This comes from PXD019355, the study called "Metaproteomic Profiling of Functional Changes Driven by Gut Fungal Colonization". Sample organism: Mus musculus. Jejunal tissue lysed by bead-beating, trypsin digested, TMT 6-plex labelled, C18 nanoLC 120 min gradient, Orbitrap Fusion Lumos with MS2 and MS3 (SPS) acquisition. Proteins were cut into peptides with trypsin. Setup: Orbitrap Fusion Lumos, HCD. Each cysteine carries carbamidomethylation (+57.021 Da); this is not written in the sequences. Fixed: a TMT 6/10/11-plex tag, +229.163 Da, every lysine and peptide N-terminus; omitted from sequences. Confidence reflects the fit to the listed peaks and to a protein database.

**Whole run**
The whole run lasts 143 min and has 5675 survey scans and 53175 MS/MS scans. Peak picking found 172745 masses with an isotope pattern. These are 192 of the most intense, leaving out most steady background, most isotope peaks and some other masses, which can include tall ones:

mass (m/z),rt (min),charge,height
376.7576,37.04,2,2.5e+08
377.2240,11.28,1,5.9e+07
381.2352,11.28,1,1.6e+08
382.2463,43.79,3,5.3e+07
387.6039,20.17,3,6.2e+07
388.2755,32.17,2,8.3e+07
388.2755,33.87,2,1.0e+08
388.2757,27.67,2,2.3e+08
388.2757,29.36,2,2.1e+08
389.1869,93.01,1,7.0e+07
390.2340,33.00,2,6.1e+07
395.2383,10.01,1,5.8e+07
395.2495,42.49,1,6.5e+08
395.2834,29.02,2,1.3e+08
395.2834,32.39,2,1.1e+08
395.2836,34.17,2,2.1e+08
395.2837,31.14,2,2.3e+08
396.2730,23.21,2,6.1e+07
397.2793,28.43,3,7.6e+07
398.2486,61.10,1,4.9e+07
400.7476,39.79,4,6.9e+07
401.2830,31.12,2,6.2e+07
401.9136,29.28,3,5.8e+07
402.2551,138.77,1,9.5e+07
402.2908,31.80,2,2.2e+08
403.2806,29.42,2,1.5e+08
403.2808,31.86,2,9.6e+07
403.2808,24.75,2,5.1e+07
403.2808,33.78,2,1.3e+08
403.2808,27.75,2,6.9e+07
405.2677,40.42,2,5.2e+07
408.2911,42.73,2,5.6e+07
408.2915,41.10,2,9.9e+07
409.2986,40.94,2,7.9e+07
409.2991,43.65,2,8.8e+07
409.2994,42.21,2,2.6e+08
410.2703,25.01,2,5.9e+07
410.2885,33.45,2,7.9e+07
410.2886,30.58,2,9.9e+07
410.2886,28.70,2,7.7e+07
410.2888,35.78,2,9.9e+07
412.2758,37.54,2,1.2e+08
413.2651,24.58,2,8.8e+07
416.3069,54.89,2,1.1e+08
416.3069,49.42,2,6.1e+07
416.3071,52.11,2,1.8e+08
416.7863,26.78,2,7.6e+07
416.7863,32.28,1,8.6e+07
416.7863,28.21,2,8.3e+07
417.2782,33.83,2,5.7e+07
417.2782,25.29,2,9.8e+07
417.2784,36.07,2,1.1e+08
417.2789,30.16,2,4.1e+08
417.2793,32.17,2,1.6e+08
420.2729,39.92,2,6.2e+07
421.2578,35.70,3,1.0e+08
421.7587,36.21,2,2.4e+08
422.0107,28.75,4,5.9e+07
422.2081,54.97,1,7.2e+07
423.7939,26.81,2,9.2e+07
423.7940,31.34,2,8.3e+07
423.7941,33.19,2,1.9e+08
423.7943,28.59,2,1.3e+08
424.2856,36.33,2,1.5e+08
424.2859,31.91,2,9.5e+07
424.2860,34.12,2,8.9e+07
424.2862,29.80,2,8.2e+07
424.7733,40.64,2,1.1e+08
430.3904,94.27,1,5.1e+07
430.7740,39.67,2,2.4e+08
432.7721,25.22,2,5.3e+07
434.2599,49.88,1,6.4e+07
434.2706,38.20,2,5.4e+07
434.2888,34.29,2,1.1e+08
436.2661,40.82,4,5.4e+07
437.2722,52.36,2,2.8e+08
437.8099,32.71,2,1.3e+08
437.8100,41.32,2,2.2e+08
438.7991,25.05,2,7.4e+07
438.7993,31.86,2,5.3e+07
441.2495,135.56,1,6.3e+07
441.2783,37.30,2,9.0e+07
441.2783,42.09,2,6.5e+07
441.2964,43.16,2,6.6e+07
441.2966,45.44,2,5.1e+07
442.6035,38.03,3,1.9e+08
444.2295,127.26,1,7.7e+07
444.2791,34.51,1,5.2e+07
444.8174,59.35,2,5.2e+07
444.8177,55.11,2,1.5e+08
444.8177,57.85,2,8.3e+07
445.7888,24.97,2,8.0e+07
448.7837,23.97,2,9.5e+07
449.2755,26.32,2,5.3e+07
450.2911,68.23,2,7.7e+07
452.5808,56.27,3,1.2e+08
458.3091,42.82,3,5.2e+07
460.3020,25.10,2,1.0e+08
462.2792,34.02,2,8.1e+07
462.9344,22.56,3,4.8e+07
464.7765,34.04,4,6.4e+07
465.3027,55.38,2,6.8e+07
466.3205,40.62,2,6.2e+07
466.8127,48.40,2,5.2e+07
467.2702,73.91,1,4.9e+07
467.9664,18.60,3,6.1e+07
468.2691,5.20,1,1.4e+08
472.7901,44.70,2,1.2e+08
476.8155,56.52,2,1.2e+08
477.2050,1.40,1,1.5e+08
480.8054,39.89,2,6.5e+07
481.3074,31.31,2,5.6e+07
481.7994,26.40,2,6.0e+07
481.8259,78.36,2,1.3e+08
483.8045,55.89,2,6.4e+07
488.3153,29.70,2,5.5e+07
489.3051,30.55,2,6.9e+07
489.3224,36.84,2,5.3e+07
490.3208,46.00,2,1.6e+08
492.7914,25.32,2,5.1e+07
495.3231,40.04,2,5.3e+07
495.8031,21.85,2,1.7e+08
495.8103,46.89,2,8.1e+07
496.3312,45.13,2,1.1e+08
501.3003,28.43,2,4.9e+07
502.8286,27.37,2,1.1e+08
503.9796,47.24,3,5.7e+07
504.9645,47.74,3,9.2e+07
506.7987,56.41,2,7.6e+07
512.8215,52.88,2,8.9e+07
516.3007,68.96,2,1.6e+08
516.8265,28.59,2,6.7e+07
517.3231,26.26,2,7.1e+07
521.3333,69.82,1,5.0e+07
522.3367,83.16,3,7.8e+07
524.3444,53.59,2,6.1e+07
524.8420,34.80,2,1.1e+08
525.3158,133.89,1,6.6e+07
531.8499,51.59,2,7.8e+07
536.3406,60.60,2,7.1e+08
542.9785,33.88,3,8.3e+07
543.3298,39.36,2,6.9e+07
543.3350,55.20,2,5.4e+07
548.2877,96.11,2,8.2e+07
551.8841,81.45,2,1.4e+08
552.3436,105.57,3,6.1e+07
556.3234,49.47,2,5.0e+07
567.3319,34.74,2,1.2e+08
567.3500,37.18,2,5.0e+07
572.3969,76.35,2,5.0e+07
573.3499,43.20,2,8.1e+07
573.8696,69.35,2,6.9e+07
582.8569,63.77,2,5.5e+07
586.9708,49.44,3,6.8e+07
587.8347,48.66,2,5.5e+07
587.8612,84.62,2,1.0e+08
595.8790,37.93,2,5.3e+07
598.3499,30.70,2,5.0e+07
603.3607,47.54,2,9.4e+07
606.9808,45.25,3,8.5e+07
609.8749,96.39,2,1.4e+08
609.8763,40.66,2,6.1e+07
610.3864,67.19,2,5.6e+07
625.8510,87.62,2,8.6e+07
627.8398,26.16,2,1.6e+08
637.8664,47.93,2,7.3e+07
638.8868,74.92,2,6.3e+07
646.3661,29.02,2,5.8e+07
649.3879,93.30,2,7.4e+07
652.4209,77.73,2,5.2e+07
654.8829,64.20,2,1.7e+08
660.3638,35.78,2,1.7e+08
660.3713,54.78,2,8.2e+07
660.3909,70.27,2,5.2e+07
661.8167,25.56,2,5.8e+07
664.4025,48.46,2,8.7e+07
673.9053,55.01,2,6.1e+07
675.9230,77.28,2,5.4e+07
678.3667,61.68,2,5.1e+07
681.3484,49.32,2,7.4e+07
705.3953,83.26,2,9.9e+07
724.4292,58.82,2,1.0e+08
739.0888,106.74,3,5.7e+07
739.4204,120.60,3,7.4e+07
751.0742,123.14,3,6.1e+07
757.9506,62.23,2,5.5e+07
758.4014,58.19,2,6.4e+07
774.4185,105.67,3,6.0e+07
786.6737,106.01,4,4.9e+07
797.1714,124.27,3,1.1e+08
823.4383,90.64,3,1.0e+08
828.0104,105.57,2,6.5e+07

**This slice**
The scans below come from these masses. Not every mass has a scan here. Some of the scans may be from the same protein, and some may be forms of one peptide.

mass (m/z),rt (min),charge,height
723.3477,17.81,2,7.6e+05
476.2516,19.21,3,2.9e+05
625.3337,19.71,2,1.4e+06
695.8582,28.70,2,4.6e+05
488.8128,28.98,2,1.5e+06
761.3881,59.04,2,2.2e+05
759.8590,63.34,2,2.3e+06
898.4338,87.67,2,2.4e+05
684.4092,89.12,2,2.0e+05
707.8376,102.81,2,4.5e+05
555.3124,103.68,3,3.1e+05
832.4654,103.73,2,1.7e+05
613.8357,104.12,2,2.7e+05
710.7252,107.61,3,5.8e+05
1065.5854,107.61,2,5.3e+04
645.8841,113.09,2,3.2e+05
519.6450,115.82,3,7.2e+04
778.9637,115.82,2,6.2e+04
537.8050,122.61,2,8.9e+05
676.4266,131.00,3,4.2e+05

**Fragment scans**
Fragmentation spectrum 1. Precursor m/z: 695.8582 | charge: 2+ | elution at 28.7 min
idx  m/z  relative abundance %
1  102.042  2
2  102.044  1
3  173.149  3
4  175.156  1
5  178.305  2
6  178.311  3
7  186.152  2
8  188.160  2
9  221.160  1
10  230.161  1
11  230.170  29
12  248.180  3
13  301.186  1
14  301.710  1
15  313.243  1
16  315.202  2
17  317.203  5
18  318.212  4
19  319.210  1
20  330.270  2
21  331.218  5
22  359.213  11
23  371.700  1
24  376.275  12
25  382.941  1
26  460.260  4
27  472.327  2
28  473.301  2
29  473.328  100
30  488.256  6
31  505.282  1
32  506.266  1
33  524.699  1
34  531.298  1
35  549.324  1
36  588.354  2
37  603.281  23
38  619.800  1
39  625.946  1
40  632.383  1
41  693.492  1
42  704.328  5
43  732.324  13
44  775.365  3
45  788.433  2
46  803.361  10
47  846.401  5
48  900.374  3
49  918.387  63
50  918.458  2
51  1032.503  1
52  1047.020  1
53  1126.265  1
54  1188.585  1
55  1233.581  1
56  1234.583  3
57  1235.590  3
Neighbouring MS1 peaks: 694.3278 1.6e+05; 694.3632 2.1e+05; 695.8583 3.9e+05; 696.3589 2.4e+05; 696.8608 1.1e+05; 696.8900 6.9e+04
Putative peptide: EEDEADPK [0.99]
Source protein: Ptms protein (Ptms, Q66JR8)
Fragment matches: y2 (473.328); b6 (918.387); whole tag (230.170); b3 (603.281); b4 (732.324); y1 (376.275); b1 (359.213); b5 (803.361); b2 (488.256); a1 (331.218); a4 (704.328); a2 (460.260); b6-H2O (900.374); a5 (775.365); y5 (788.433); y3 (588.354); y7 (1032.503)

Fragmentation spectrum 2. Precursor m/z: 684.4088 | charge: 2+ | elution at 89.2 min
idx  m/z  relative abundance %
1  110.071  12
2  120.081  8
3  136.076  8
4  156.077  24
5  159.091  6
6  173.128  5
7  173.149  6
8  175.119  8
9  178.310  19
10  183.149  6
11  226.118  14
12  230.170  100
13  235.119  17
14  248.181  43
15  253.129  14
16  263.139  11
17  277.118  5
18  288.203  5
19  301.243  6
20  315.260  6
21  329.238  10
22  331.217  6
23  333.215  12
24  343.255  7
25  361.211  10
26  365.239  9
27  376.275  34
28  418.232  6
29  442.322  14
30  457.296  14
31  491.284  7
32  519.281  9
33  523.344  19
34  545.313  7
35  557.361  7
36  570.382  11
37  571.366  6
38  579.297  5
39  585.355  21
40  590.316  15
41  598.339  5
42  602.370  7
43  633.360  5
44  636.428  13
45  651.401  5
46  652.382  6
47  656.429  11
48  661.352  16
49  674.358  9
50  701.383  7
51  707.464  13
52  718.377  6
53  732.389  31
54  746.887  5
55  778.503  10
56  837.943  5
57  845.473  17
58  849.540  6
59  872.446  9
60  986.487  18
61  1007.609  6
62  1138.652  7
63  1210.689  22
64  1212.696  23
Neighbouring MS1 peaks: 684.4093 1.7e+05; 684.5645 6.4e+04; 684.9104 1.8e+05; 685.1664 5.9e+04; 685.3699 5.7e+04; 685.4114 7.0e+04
Putative peptide: MGTAAALFK [0.99]
Source protein: NADH dehydrogenase [ubiquinone] 1 alpha subcomplex subunit 11 (Ndufa11, Q9D8B4)
Fragment matches: whole tag (230.170); y1 (376.275); b6 (732.389); y2 (523.344); b7 (845.473); b5 (661.352); b4 (590.316); y4 (707.464); y3 (636.428); a1 (333.215); y5 (778.503); b1 (361.211); b3 (519.281); imm. F (120.081); a3 (491.284); y8 (1007.609); b2 (418.232); y6 (849.540); a5 (633.360)

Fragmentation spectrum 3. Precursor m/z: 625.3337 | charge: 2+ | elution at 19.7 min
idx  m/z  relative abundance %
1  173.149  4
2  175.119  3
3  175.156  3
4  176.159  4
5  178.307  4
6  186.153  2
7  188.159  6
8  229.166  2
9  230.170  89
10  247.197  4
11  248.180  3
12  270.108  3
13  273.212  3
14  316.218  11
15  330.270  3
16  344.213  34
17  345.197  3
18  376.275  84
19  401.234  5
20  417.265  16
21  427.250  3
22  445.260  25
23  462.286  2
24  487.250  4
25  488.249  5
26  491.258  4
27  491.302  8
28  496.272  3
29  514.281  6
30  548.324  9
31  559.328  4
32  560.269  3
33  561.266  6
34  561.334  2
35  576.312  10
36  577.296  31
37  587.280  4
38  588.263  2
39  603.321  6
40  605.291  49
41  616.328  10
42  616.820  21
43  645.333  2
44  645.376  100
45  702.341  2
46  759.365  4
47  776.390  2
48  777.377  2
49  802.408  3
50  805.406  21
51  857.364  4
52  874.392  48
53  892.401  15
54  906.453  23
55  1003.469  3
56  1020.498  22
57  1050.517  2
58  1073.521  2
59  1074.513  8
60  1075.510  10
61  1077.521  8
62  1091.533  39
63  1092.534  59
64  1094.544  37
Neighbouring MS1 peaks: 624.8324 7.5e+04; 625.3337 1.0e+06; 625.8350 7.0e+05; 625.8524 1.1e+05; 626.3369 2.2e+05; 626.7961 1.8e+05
Putative peptide: NTCPGDK [0.99]
Source protein: Serine hydroxymethyltransferase, cytosolic (Shmt1, P50431)
Fragment matches: y4 (645.376); whole tag (230.170); y1 (376.275); b3 (605.291); b6 (874.392); b1 (344.213); a3 (577.296); b2 (445.260); y6 (906.453); precursor-NH3++ (616.820); y5 (805.406); a2 (417.265); a1 (316.218); precursor-H2O++ (616.328); y3 (548.324); y2 (491.302); b5 (759.365); b3-H2O (587.280); b6-NH3 (857.364); b2-H2O (427.250); internal PGD (270.108); b3-NH3 (588.263); b4 (702.341)

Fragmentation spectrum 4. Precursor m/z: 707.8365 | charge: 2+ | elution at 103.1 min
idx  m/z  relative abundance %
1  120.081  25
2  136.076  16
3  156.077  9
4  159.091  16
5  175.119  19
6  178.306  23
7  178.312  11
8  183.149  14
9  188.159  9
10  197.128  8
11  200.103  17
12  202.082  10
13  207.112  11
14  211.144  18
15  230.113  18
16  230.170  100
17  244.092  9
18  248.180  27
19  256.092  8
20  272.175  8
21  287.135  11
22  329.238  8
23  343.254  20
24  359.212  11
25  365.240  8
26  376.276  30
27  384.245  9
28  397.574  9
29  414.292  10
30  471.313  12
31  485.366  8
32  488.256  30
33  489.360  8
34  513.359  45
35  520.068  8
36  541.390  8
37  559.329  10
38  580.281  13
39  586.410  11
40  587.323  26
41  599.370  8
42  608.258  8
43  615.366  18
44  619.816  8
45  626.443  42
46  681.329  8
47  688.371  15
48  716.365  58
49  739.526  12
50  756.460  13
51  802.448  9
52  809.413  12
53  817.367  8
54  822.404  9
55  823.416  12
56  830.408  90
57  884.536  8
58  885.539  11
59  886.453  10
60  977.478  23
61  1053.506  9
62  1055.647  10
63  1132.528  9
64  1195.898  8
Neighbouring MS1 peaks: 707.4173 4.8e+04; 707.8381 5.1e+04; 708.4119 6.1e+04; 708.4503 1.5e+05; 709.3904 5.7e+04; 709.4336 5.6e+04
Putative peptide: EEVENFASNF [0.98]
Source protein: Serine hydroxymethyltransferase, cytosolic (Shmt1, P50431)
Fragment matches: whole tag (230.170); b5 (830.408); b4 (716.365); b2 (488.256); b3 (587.323); imm. F (120.081); b6 (977.478); a4 (688.371); b1 (359.212); a3 (559.329)

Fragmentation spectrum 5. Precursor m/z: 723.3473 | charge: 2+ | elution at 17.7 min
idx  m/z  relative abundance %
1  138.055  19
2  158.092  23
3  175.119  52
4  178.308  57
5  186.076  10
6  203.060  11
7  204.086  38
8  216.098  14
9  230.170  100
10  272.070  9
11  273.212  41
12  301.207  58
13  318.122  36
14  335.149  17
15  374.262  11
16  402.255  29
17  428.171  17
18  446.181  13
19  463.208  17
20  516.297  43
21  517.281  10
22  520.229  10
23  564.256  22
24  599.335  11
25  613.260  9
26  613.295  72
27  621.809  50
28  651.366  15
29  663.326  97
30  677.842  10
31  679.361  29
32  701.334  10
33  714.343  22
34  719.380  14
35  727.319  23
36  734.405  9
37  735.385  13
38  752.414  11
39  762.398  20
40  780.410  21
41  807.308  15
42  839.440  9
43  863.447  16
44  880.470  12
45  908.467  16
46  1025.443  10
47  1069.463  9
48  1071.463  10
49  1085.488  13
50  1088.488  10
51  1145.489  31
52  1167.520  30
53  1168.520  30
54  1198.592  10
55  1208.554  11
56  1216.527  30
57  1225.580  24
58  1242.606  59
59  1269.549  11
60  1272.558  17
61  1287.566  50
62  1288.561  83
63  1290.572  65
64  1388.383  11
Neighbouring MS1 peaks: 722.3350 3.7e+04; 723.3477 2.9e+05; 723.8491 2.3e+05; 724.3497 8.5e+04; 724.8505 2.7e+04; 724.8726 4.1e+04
Putative peptide: unknown

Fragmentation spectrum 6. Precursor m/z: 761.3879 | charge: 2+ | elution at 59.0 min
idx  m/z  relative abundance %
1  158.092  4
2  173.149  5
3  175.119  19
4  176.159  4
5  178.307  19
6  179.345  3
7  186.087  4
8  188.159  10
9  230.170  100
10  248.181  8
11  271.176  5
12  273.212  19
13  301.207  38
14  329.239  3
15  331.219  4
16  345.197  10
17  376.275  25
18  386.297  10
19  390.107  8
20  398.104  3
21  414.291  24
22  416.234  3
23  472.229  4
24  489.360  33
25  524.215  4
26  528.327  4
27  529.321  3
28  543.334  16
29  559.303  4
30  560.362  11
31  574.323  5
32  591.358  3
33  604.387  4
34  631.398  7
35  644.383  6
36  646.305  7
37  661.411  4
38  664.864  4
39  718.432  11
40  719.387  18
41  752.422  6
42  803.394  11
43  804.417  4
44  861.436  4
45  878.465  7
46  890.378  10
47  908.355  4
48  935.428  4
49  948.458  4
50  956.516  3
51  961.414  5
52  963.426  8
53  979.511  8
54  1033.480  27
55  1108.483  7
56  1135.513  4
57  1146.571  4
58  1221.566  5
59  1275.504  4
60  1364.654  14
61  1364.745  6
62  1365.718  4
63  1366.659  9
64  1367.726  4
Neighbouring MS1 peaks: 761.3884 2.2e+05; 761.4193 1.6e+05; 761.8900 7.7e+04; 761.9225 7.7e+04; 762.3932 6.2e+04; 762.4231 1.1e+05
Putative peptide: ALCGGDCATVLR [0.99]
Source protein: Family with sequence similarity 98, member C (Fam98c, E9PYD1)
Fragment matches: whole tag (230.170); b1 (301.207); b2 (414.291); a1 (273.212); y1 (175.119); y6 (719.387); b6 (803.394); a2 (386.297); b7 (963.426); internal CGGD (390.107); y10 (1108.483); b3 (574.323); y2-NH3 (271.176); y11 (1221.566); y9 (948.458); b9 (1135.513); y1-NH3 (158.092); a7 (935.428)

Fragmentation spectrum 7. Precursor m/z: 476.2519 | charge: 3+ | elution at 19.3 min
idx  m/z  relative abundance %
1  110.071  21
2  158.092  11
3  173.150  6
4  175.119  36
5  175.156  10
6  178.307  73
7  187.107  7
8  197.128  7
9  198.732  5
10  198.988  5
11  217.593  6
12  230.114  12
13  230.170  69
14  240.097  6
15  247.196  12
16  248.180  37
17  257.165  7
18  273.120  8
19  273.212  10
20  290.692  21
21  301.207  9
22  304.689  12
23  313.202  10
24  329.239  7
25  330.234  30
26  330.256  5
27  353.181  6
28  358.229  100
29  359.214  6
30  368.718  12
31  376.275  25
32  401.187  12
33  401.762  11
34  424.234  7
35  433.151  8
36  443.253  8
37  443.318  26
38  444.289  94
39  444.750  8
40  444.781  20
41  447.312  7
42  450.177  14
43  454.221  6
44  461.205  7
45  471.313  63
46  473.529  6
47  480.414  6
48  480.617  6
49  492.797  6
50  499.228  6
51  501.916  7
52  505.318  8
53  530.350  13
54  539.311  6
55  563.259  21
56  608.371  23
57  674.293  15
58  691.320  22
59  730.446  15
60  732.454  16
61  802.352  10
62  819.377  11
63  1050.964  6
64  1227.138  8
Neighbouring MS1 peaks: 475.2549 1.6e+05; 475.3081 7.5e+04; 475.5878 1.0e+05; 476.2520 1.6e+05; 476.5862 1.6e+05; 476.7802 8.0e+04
Putative peptide: QIHQQLCDR [0.99]
Source protein: Tubulin-specific chaperone D (Tbcd, Q8BYA0)
Fragment matches: b1 (358.229); whole tag (230.170); b2 (471.313); y1 (175.119); a1 (330.234); a2 (443.318); b3 (608.371); y5 (691.320); imm. H (110.071); y4 (563.259); y5-NH3 (674.293); y3 (450.177); b3++ (304.689); b4++ (368.718); y6-H2O++ (401.187); y6 (819.377); y1-NH3 (158.092); y6-NH3 (802.352); y2-NH3 (273.120); y3-NH3 (433.151); b5-NH3++ (424.234)

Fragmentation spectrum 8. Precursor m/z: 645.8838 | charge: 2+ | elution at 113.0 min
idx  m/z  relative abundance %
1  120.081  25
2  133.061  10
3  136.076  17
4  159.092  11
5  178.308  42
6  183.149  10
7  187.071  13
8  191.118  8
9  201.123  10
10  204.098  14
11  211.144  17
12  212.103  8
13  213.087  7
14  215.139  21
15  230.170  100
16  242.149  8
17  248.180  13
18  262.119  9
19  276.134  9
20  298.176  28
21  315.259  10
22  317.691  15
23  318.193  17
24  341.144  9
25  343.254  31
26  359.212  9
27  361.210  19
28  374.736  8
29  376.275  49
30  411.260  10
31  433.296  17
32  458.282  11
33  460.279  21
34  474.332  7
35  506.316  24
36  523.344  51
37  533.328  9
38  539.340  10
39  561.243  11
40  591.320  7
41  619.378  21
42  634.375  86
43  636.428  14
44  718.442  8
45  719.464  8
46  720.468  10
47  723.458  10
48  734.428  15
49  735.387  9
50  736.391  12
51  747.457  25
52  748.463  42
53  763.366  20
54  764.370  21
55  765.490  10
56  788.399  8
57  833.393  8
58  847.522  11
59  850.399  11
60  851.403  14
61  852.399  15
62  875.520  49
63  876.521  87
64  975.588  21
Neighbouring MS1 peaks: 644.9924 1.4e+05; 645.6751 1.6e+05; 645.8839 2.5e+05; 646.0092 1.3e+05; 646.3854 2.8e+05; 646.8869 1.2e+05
Putative peptide: IYQLQVLAN [0.99]
Source protein: Serine hydroxymethyltransferase, cytosolic (Shmt1, P50431)
Fragment matches: whole tag (230.170); b3 (634.375); b5 (875.520); b1 (343.254); b4 (747.457); b2 (506.316); imm. Y (136.076); y2 (204.098); y2-NH3 (187.071); a5 (847.522); y1 (133.061); a1 (315.259); a4 (719.464)

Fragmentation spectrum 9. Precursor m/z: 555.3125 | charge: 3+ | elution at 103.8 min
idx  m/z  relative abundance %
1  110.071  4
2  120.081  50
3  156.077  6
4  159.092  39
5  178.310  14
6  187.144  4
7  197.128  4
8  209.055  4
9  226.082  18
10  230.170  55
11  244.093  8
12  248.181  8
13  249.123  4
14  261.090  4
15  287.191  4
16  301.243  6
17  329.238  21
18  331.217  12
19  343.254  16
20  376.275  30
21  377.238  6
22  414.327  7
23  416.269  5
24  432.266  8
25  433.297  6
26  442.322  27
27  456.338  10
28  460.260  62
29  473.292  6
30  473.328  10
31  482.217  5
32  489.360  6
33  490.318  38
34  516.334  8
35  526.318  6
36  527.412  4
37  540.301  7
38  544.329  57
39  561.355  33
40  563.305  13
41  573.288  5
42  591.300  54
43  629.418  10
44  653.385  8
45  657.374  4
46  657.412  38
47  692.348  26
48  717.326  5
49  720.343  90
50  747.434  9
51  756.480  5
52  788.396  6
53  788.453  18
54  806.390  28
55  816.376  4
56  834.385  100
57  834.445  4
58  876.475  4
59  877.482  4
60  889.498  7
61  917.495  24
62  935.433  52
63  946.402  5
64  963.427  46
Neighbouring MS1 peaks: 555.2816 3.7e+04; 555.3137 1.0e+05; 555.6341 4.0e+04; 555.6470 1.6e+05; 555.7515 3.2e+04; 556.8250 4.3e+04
Putative peptide: VSQLMEWANK [0.99]
Source protein: Dolichyl-diphosphooligosaccharide--protein glycosyltransferase subunit MAGT1 (Magt1, Q9CQY5)
Fragment matches: b3 (544.329); whole tag (230.170); imm. W (159.092); y2 (490.318); b4 (657.412); y3 (561.355); y1 (376.275); b6 (917.495); b1 (329.238); b5 (788.453); a4 (629.418); y4 (747.434); a3 (516.334); a6 (889.498); a1 (301.243); b3-H2O (526.318); y2-NH3 (473.292); b2 (416.269); y5 isotope (877.482); y5 (876.475)

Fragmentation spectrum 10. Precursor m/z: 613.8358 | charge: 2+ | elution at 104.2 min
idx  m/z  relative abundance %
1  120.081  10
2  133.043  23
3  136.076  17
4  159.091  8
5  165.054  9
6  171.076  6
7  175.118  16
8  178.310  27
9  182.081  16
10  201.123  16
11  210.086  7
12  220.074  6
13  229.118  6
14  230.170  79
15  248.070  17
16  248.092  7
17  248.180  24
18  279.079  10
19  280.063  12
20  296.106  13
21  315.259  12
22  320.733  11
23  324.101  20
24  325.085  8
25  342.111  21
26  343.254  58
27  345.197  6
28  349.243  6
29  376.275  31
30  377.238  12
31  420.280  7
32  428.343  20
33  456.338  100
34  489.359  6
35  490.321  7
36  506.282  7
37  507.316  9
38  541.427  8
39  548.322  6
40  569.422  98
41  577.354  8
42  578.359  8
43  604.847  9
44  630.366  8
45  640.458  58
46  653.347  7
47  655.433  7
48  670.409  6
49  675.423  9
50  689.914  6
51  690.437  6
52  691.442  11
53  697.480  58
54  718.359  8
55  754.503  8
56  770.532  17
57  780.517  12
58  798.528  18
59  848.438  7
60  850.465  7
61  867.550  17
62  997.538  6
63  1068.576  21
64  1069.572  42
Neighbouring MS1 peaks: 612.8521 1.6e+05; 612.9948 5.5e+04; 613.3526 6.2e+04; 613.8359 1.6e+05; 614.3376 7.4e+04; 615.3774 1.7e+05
Putative peptide: LIIAGTSCY [0.99]
Source protein: Serine hydroxymethyltransferase, cytosolic (Shmt1, P50431)
Fragment matches: b2 (456.338); b3 (569.422); whole tag (230.170); b1 (343.254); b5 (697.480); b4 (640.458); imm. C(cam) (133.043); y2 (342.111); y2-H2O (324.101); a2 (428.343); b6 (798.528); imm. Y (136.076); internal SC (248.070); b7-H2O (867.550); a6 (770.532); y1 (182.081); b6-H2O (780.517); a1 (315.259); a3 (541.427); internal SC-CO (220.074)

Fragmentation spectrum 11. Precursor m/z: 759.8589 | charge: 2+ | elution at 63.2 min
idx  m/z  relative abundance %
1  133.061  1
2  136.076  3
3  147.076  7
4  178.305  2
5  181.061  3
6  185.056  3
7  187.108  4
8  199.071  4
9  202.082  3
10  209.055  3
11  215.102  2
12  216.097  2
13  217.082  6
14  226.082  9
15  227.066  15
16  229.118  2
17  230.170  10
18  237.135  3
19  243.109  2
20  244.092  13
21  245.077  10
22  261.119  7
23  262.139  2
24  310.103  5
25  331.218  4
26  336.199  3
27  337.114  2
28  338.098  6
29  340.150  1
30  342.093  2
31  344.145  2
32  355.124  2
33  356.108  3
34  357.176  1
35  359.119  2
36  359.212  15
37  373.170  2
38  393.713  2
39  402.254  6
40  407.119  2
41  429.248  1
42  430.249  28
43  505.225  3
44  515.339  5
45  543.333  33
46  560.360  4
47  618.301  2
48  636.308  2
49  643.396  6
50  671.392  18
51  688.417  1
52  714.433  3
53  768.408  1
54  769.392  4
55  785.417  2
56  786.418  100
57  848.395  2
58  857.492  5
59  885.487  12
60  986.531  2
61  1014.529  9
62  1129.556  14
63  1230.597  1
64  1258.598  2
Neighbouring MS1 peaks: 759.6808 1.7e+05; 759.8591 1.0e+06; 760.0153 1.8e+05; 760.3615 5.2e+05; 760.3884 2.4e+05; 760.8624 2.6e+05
Putative peptide: EALQDVEDENQ [0.99]
Source protein: 14-3-3 protein epsilon (Ywhae, P62259)
Fragment matches: b5 (786.418); b3 (543.333); b2 (430.249); b4 (671.392); b1 (359.212); internal ED-H2O (227.066); b8 (1129.556); y2-NH3 (244.092); b6 (885.487); whole tag (230.170); internal ED (245.077); b7 (1014.529); y1 (147.076); y2 (261.119); internal ED-CO (217.082); a4 (643.396); a2 (402.254); a3 (515.339); a6 (857.492); a1 (331.218); internal DV-CO (187.108); b5-NH3 (769.392); a7 (986.531); b9 (1258.598); internal DVE (344.145); internal DV (215.102); y2-H2O (243.109); internal DEN (359.119); internal VE (229.118); internal LQD (357.176); a9 (1230.597); b5-H2O (768.408)

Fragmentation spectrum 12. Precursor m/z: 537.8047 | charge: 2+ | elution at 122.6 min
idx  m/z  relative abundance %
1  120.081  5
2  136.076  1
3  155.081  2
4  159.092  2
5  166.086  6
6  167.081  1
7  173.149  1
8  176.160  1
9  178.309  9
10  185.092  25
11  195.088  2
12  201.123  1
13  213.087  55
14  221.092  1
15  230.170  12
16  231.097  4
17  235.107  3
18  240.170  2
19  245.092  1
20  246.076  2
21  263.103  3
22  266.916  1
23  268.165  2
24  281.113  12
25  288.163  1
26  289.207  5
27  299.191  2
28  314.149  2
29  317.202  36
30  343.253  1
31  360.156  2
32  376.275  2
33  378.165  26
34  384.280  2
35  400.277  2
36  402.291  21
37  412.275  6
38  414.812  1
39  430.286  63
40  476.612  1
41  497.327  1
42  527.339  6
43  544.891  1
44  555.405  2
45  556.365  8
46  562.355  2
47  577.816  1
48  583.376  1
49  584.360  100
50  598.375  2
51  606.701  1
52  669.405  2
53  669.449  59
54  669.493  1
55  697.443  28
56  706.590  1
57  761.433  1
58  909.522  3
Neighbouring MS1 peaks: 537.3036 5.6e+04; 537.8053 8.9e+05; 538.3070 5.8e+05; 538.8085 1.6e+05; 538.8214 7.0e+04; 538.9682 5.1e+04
Putative peptide: SLPGLPDF [0.99]
Source protein: Serine hydroxymethyltransferase, cytosolic (Shmt1, P50431)
Fragment matches: b4 (584.360); b2 (430.286); a5 (669.449); internal PD (213.087); b1 (317.202); b5 (697.443); y3 (378.165); internal PD-CO (185.092); a2 (402.291); y2 (281.113); whole tag (230.170); a4 (556.365); y1 (166.086); b2-H2O (412.275); b3 (527.339); a1 (289.207); imm. F (120.081); b7 (909.522); y2-H2O (263.103); y3-H2O (360.156); internal PG (155.081); internal LPG (268.165)

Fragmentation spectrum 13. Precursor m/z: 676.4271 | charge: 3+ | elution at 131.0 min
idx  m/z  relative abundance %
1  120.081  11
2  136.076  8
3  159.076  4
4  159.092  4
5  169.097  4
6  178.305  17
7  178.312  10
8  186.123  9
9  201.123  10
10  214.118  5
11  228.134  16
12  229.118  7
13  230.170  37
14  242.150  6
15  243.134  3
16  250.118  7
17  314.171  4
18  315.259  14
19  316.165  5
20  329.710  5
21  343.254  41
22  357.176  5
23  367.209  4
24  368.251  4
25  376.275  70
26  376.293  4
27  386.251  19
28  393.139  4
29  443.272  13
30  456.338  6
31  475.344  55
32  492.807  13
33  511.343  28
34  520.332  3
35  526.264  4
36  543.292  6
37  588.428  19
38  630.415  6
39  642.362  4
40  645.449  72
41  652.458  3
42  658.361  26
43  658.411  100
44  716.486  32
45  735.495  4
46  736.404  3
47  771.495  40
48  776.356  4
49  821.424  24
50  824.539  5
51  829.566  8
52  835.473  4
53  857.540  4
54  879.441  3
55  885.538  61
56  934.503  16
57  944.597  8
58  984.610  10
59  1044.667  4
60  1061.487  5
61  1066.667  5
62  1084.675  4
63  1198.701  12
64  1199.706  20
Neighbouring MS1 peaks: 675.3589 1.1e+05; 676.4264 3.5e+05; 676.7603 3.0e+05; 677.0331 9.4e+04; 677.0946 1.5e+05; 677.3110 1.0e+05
Putative peptide: IPAFLNVVDIAGLVK [0.99]
Source protein: Obg-like ATPase 1 (Ola1, Q9CZ30)
Fragment matches: b4 (658.411); y4 (645.449); y1 (376.275); b6 (885.538); y2 (475.344); b1 (343.254); b5 (771.495); whole tag (230.170); y5 (716.486); b3 (511.343); y3 (588.428); internal LN (228.134); a1 (315.259); b9 (1198.701); imm. F (120.081); internal DI-CO (201.123); b7 (984.610); internal NV-CO (186.123); y7 (944.597); y6 (829.566); internal DI (229.118); a4 (630.415); internal IAG (242.150); internal PAFLN (543.292); internal NV (214.118); internal PAF (316.165); internal DIAG (357.176); internal PA (169.097); a6 (857.540); internal VVD (314.171); internal PAFLNV (642.362)

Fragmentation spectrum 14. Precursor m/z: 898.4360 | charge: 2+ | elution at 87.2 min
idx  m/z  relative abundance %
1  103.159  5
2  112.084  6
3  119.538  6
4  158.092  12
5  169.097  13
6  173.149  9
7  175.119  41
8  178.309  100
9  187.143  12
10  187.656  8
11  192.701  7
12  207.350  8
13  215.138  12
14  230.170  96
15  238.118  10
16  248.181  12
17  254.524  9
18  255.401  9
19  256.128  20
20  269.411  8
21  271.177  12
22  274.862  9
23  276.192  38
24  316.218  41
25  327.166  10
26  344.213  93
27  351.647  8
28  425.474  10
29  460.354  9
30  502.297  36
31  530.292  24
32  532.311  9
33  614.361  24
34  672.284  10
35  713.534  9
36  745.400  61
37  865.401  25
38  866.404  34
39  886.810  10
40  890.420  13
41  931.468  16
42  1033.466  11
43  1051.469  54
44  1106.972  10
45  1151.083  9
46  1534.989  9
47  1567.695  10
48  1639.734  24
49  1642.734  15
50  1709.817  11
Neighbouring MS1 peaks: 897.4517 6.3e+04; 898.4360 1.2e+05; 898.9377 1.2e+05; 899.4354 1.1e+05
Putative peptide: NWYGDADMPASALR [0.90]
Source protein: Intestinal-type alkaline phosphatase (Iap, P24822)
Fragment matches: whole tag (230.170); b1 (344.213); y7 (745.400); b7 (1051.469); a1 (316.218); y1 (175.119); a2 (502.297); b5 (865.401); y6 (614.361); b2 (530.292); internal PAS (256.128); y9 (931.468); internal PA (169.097); y1-NH3 (158.092); y2-NH3 (271.177); b7-H2O (1033.466); internal PASA (327.166); internal PAS-H2O (238.118)

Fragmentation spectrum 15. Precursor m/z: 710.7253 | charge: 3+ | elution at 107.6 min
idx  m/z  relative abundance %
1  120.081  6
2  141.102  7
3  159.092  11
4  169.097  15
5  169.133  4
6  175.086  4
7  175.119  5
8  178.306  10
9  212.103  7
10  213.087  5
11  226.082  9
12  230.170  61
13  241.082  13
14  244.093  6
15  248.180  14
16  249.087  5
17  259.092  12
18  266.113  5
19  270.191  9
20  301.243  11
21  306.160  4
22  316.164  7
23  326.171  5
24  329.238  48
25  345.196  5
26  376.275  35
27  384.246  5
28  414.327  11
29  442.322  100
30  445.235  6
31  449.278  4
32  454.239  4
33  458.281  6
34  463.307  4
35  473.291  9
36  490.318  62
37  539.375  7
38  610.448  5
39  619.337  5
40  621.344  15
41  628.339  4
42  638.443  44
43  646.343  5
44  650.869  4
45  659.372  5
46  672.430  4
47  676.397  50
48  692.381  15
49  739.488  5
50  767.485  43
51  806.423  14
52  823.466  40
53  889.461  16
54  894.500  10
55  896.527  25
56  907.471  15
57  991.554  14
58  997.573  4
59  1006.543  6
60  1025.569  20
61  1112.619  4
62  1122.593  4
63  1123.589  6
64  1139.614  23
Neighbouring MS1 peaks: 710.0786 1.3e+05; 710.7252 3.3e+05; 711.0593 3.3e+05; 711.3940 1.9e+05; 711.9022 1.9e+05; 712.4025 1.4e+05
Putative peptide: VIPVEEENPAFWNK [0.99]
Source protein: Intestinal-type alkaline phosphatase (Iap, P24822)
Fragment matches: b2 (442.322); y2 (490.318); whole tag (230.170); y3 (676.397); b1 (329.238); b4 (638.443); b5 (767.485); y4 (823.466); y1 (376.275); b6 (896.527); b8 (1139.614); b7 (1025.569); internal PA (169.097); y6 (991.554); internal EE-H2O (241.082); internal EE (259.092); a1 (301.243); a2 (414.327); imm. W (159.092); y5 (894.500); internal EN-H2O (226.082); y2-NH3 (473.291); internal PA-CO (141.102); b3 (539.375); internal PAF (316.164); internal NP (212.103); internal EN (244.093); imm. F (120.081); b8-NH3 isotope (1123.589); internal PVE (326.171); a4 (610.448); y3-NH3 (659.372); a5 (739.488); b8-NH3 (1122.593); a7 (997.573)

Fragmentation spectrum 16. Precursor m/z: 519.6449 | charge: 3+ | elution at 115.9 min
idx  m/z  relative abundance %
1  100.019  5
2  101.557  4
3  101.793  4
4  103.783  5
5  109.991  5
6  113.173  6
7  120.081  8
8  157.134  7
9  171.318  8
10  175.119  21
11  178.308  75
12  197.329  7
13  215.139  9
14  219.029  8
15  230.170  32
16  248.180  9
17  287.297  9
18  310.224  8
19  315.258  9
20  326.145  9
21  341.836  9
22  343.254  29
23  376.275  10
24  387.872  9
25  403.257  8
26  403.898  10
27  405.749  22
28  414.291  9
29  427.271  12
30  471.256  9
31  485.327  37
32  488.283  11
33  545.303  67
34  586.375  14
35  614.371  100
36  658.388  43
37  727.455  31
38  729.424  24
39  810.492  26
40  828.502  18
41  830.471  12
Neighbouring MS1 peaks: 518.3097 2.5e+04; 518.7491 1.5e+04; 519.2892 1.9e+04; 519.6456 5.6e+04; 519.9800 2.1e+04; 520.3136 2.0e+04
Putative peptide: LAAELTALGALER [0.99]
Source protein: Family with sequence similarity 98, member C (Fam98c, E9PYD1)
Fragment matches: b4 (614.371); y5 (545.303); y6 (658.388); b3 (485.327); whole tag (230.170); b5 (727.455); b1 (343.254); b6-H2O (810.492); y7 (729.424); y1 (175.119); b6 (828.502); a4 (586.375); y8 (830.471); y4 (488.283); y4-NH3 (471.256); b2 (414.291); a1 (315.258); internal LT (215.139)

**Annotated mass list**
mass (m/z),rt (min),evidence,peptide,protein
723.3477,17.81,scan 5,unlabelled,-
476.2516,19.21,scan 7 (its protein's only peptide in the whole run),QIHQQLCDR,Tbcd (rests on one peptide)
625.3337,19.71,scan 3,NTCPGDK,Shmt1
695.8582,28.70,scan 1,EEDEADPK,Ptms
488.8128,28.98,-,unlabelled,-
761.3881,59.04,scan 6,ALCGGDCATVLR,Fam98c
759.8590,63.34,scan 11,EALQDVEDENQ,Ywhae
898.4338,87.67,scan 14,NWYGDADMPASALR,Iap
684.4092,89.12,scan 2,MGTAAALFK,Ndufa11
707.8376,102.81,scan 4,EEVENFASNF,Shmt1
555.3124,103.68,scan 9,VSQLMEWANK,Magt1
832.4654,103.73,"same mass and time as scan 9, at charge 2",VSQLMEWANK,Magt1
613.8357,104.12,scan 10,LIIAGTSCY,Shmt1
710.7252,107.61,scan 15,VIPVEEENPAFWNK,Iap
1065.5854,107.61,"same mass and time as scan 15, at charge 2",VIPVEEENPAFWNK,Iap
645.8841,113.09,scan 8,IYQLQVLAN,Shmt1
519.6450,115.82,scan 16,LAAELTALGALER,Fam98c
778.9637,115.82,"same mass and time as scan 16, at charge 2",LAAELTALGALER,Fam98c
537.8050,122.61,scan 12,SLPGLPDF,Shmt1
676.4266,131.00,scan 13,IPAFLNVVDIAGLVK,Ola1

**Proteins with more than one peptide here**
- Scans 3, 4, 8, 10 and 12: 5 peptides of Serine hydroxymethyltransferase, cytosolic (Shmt1, P50431). These scans cover residues 191-199, 320-328, 381-387 and 461-478 of its 478 residues.
- Scans 6 and 16: 2 peptides of Family with sequence similarity 98, member C (Fam98c, E9PYD1). These scans cover residues 38-50 and 87-98 of its 344 residues.
- Scans 14 and 15: 2 peptides of Intestinal-type alkaline phosphatase (Iap, P24822). These scans cover residues 20-33 and 186-199 of its 559 residues.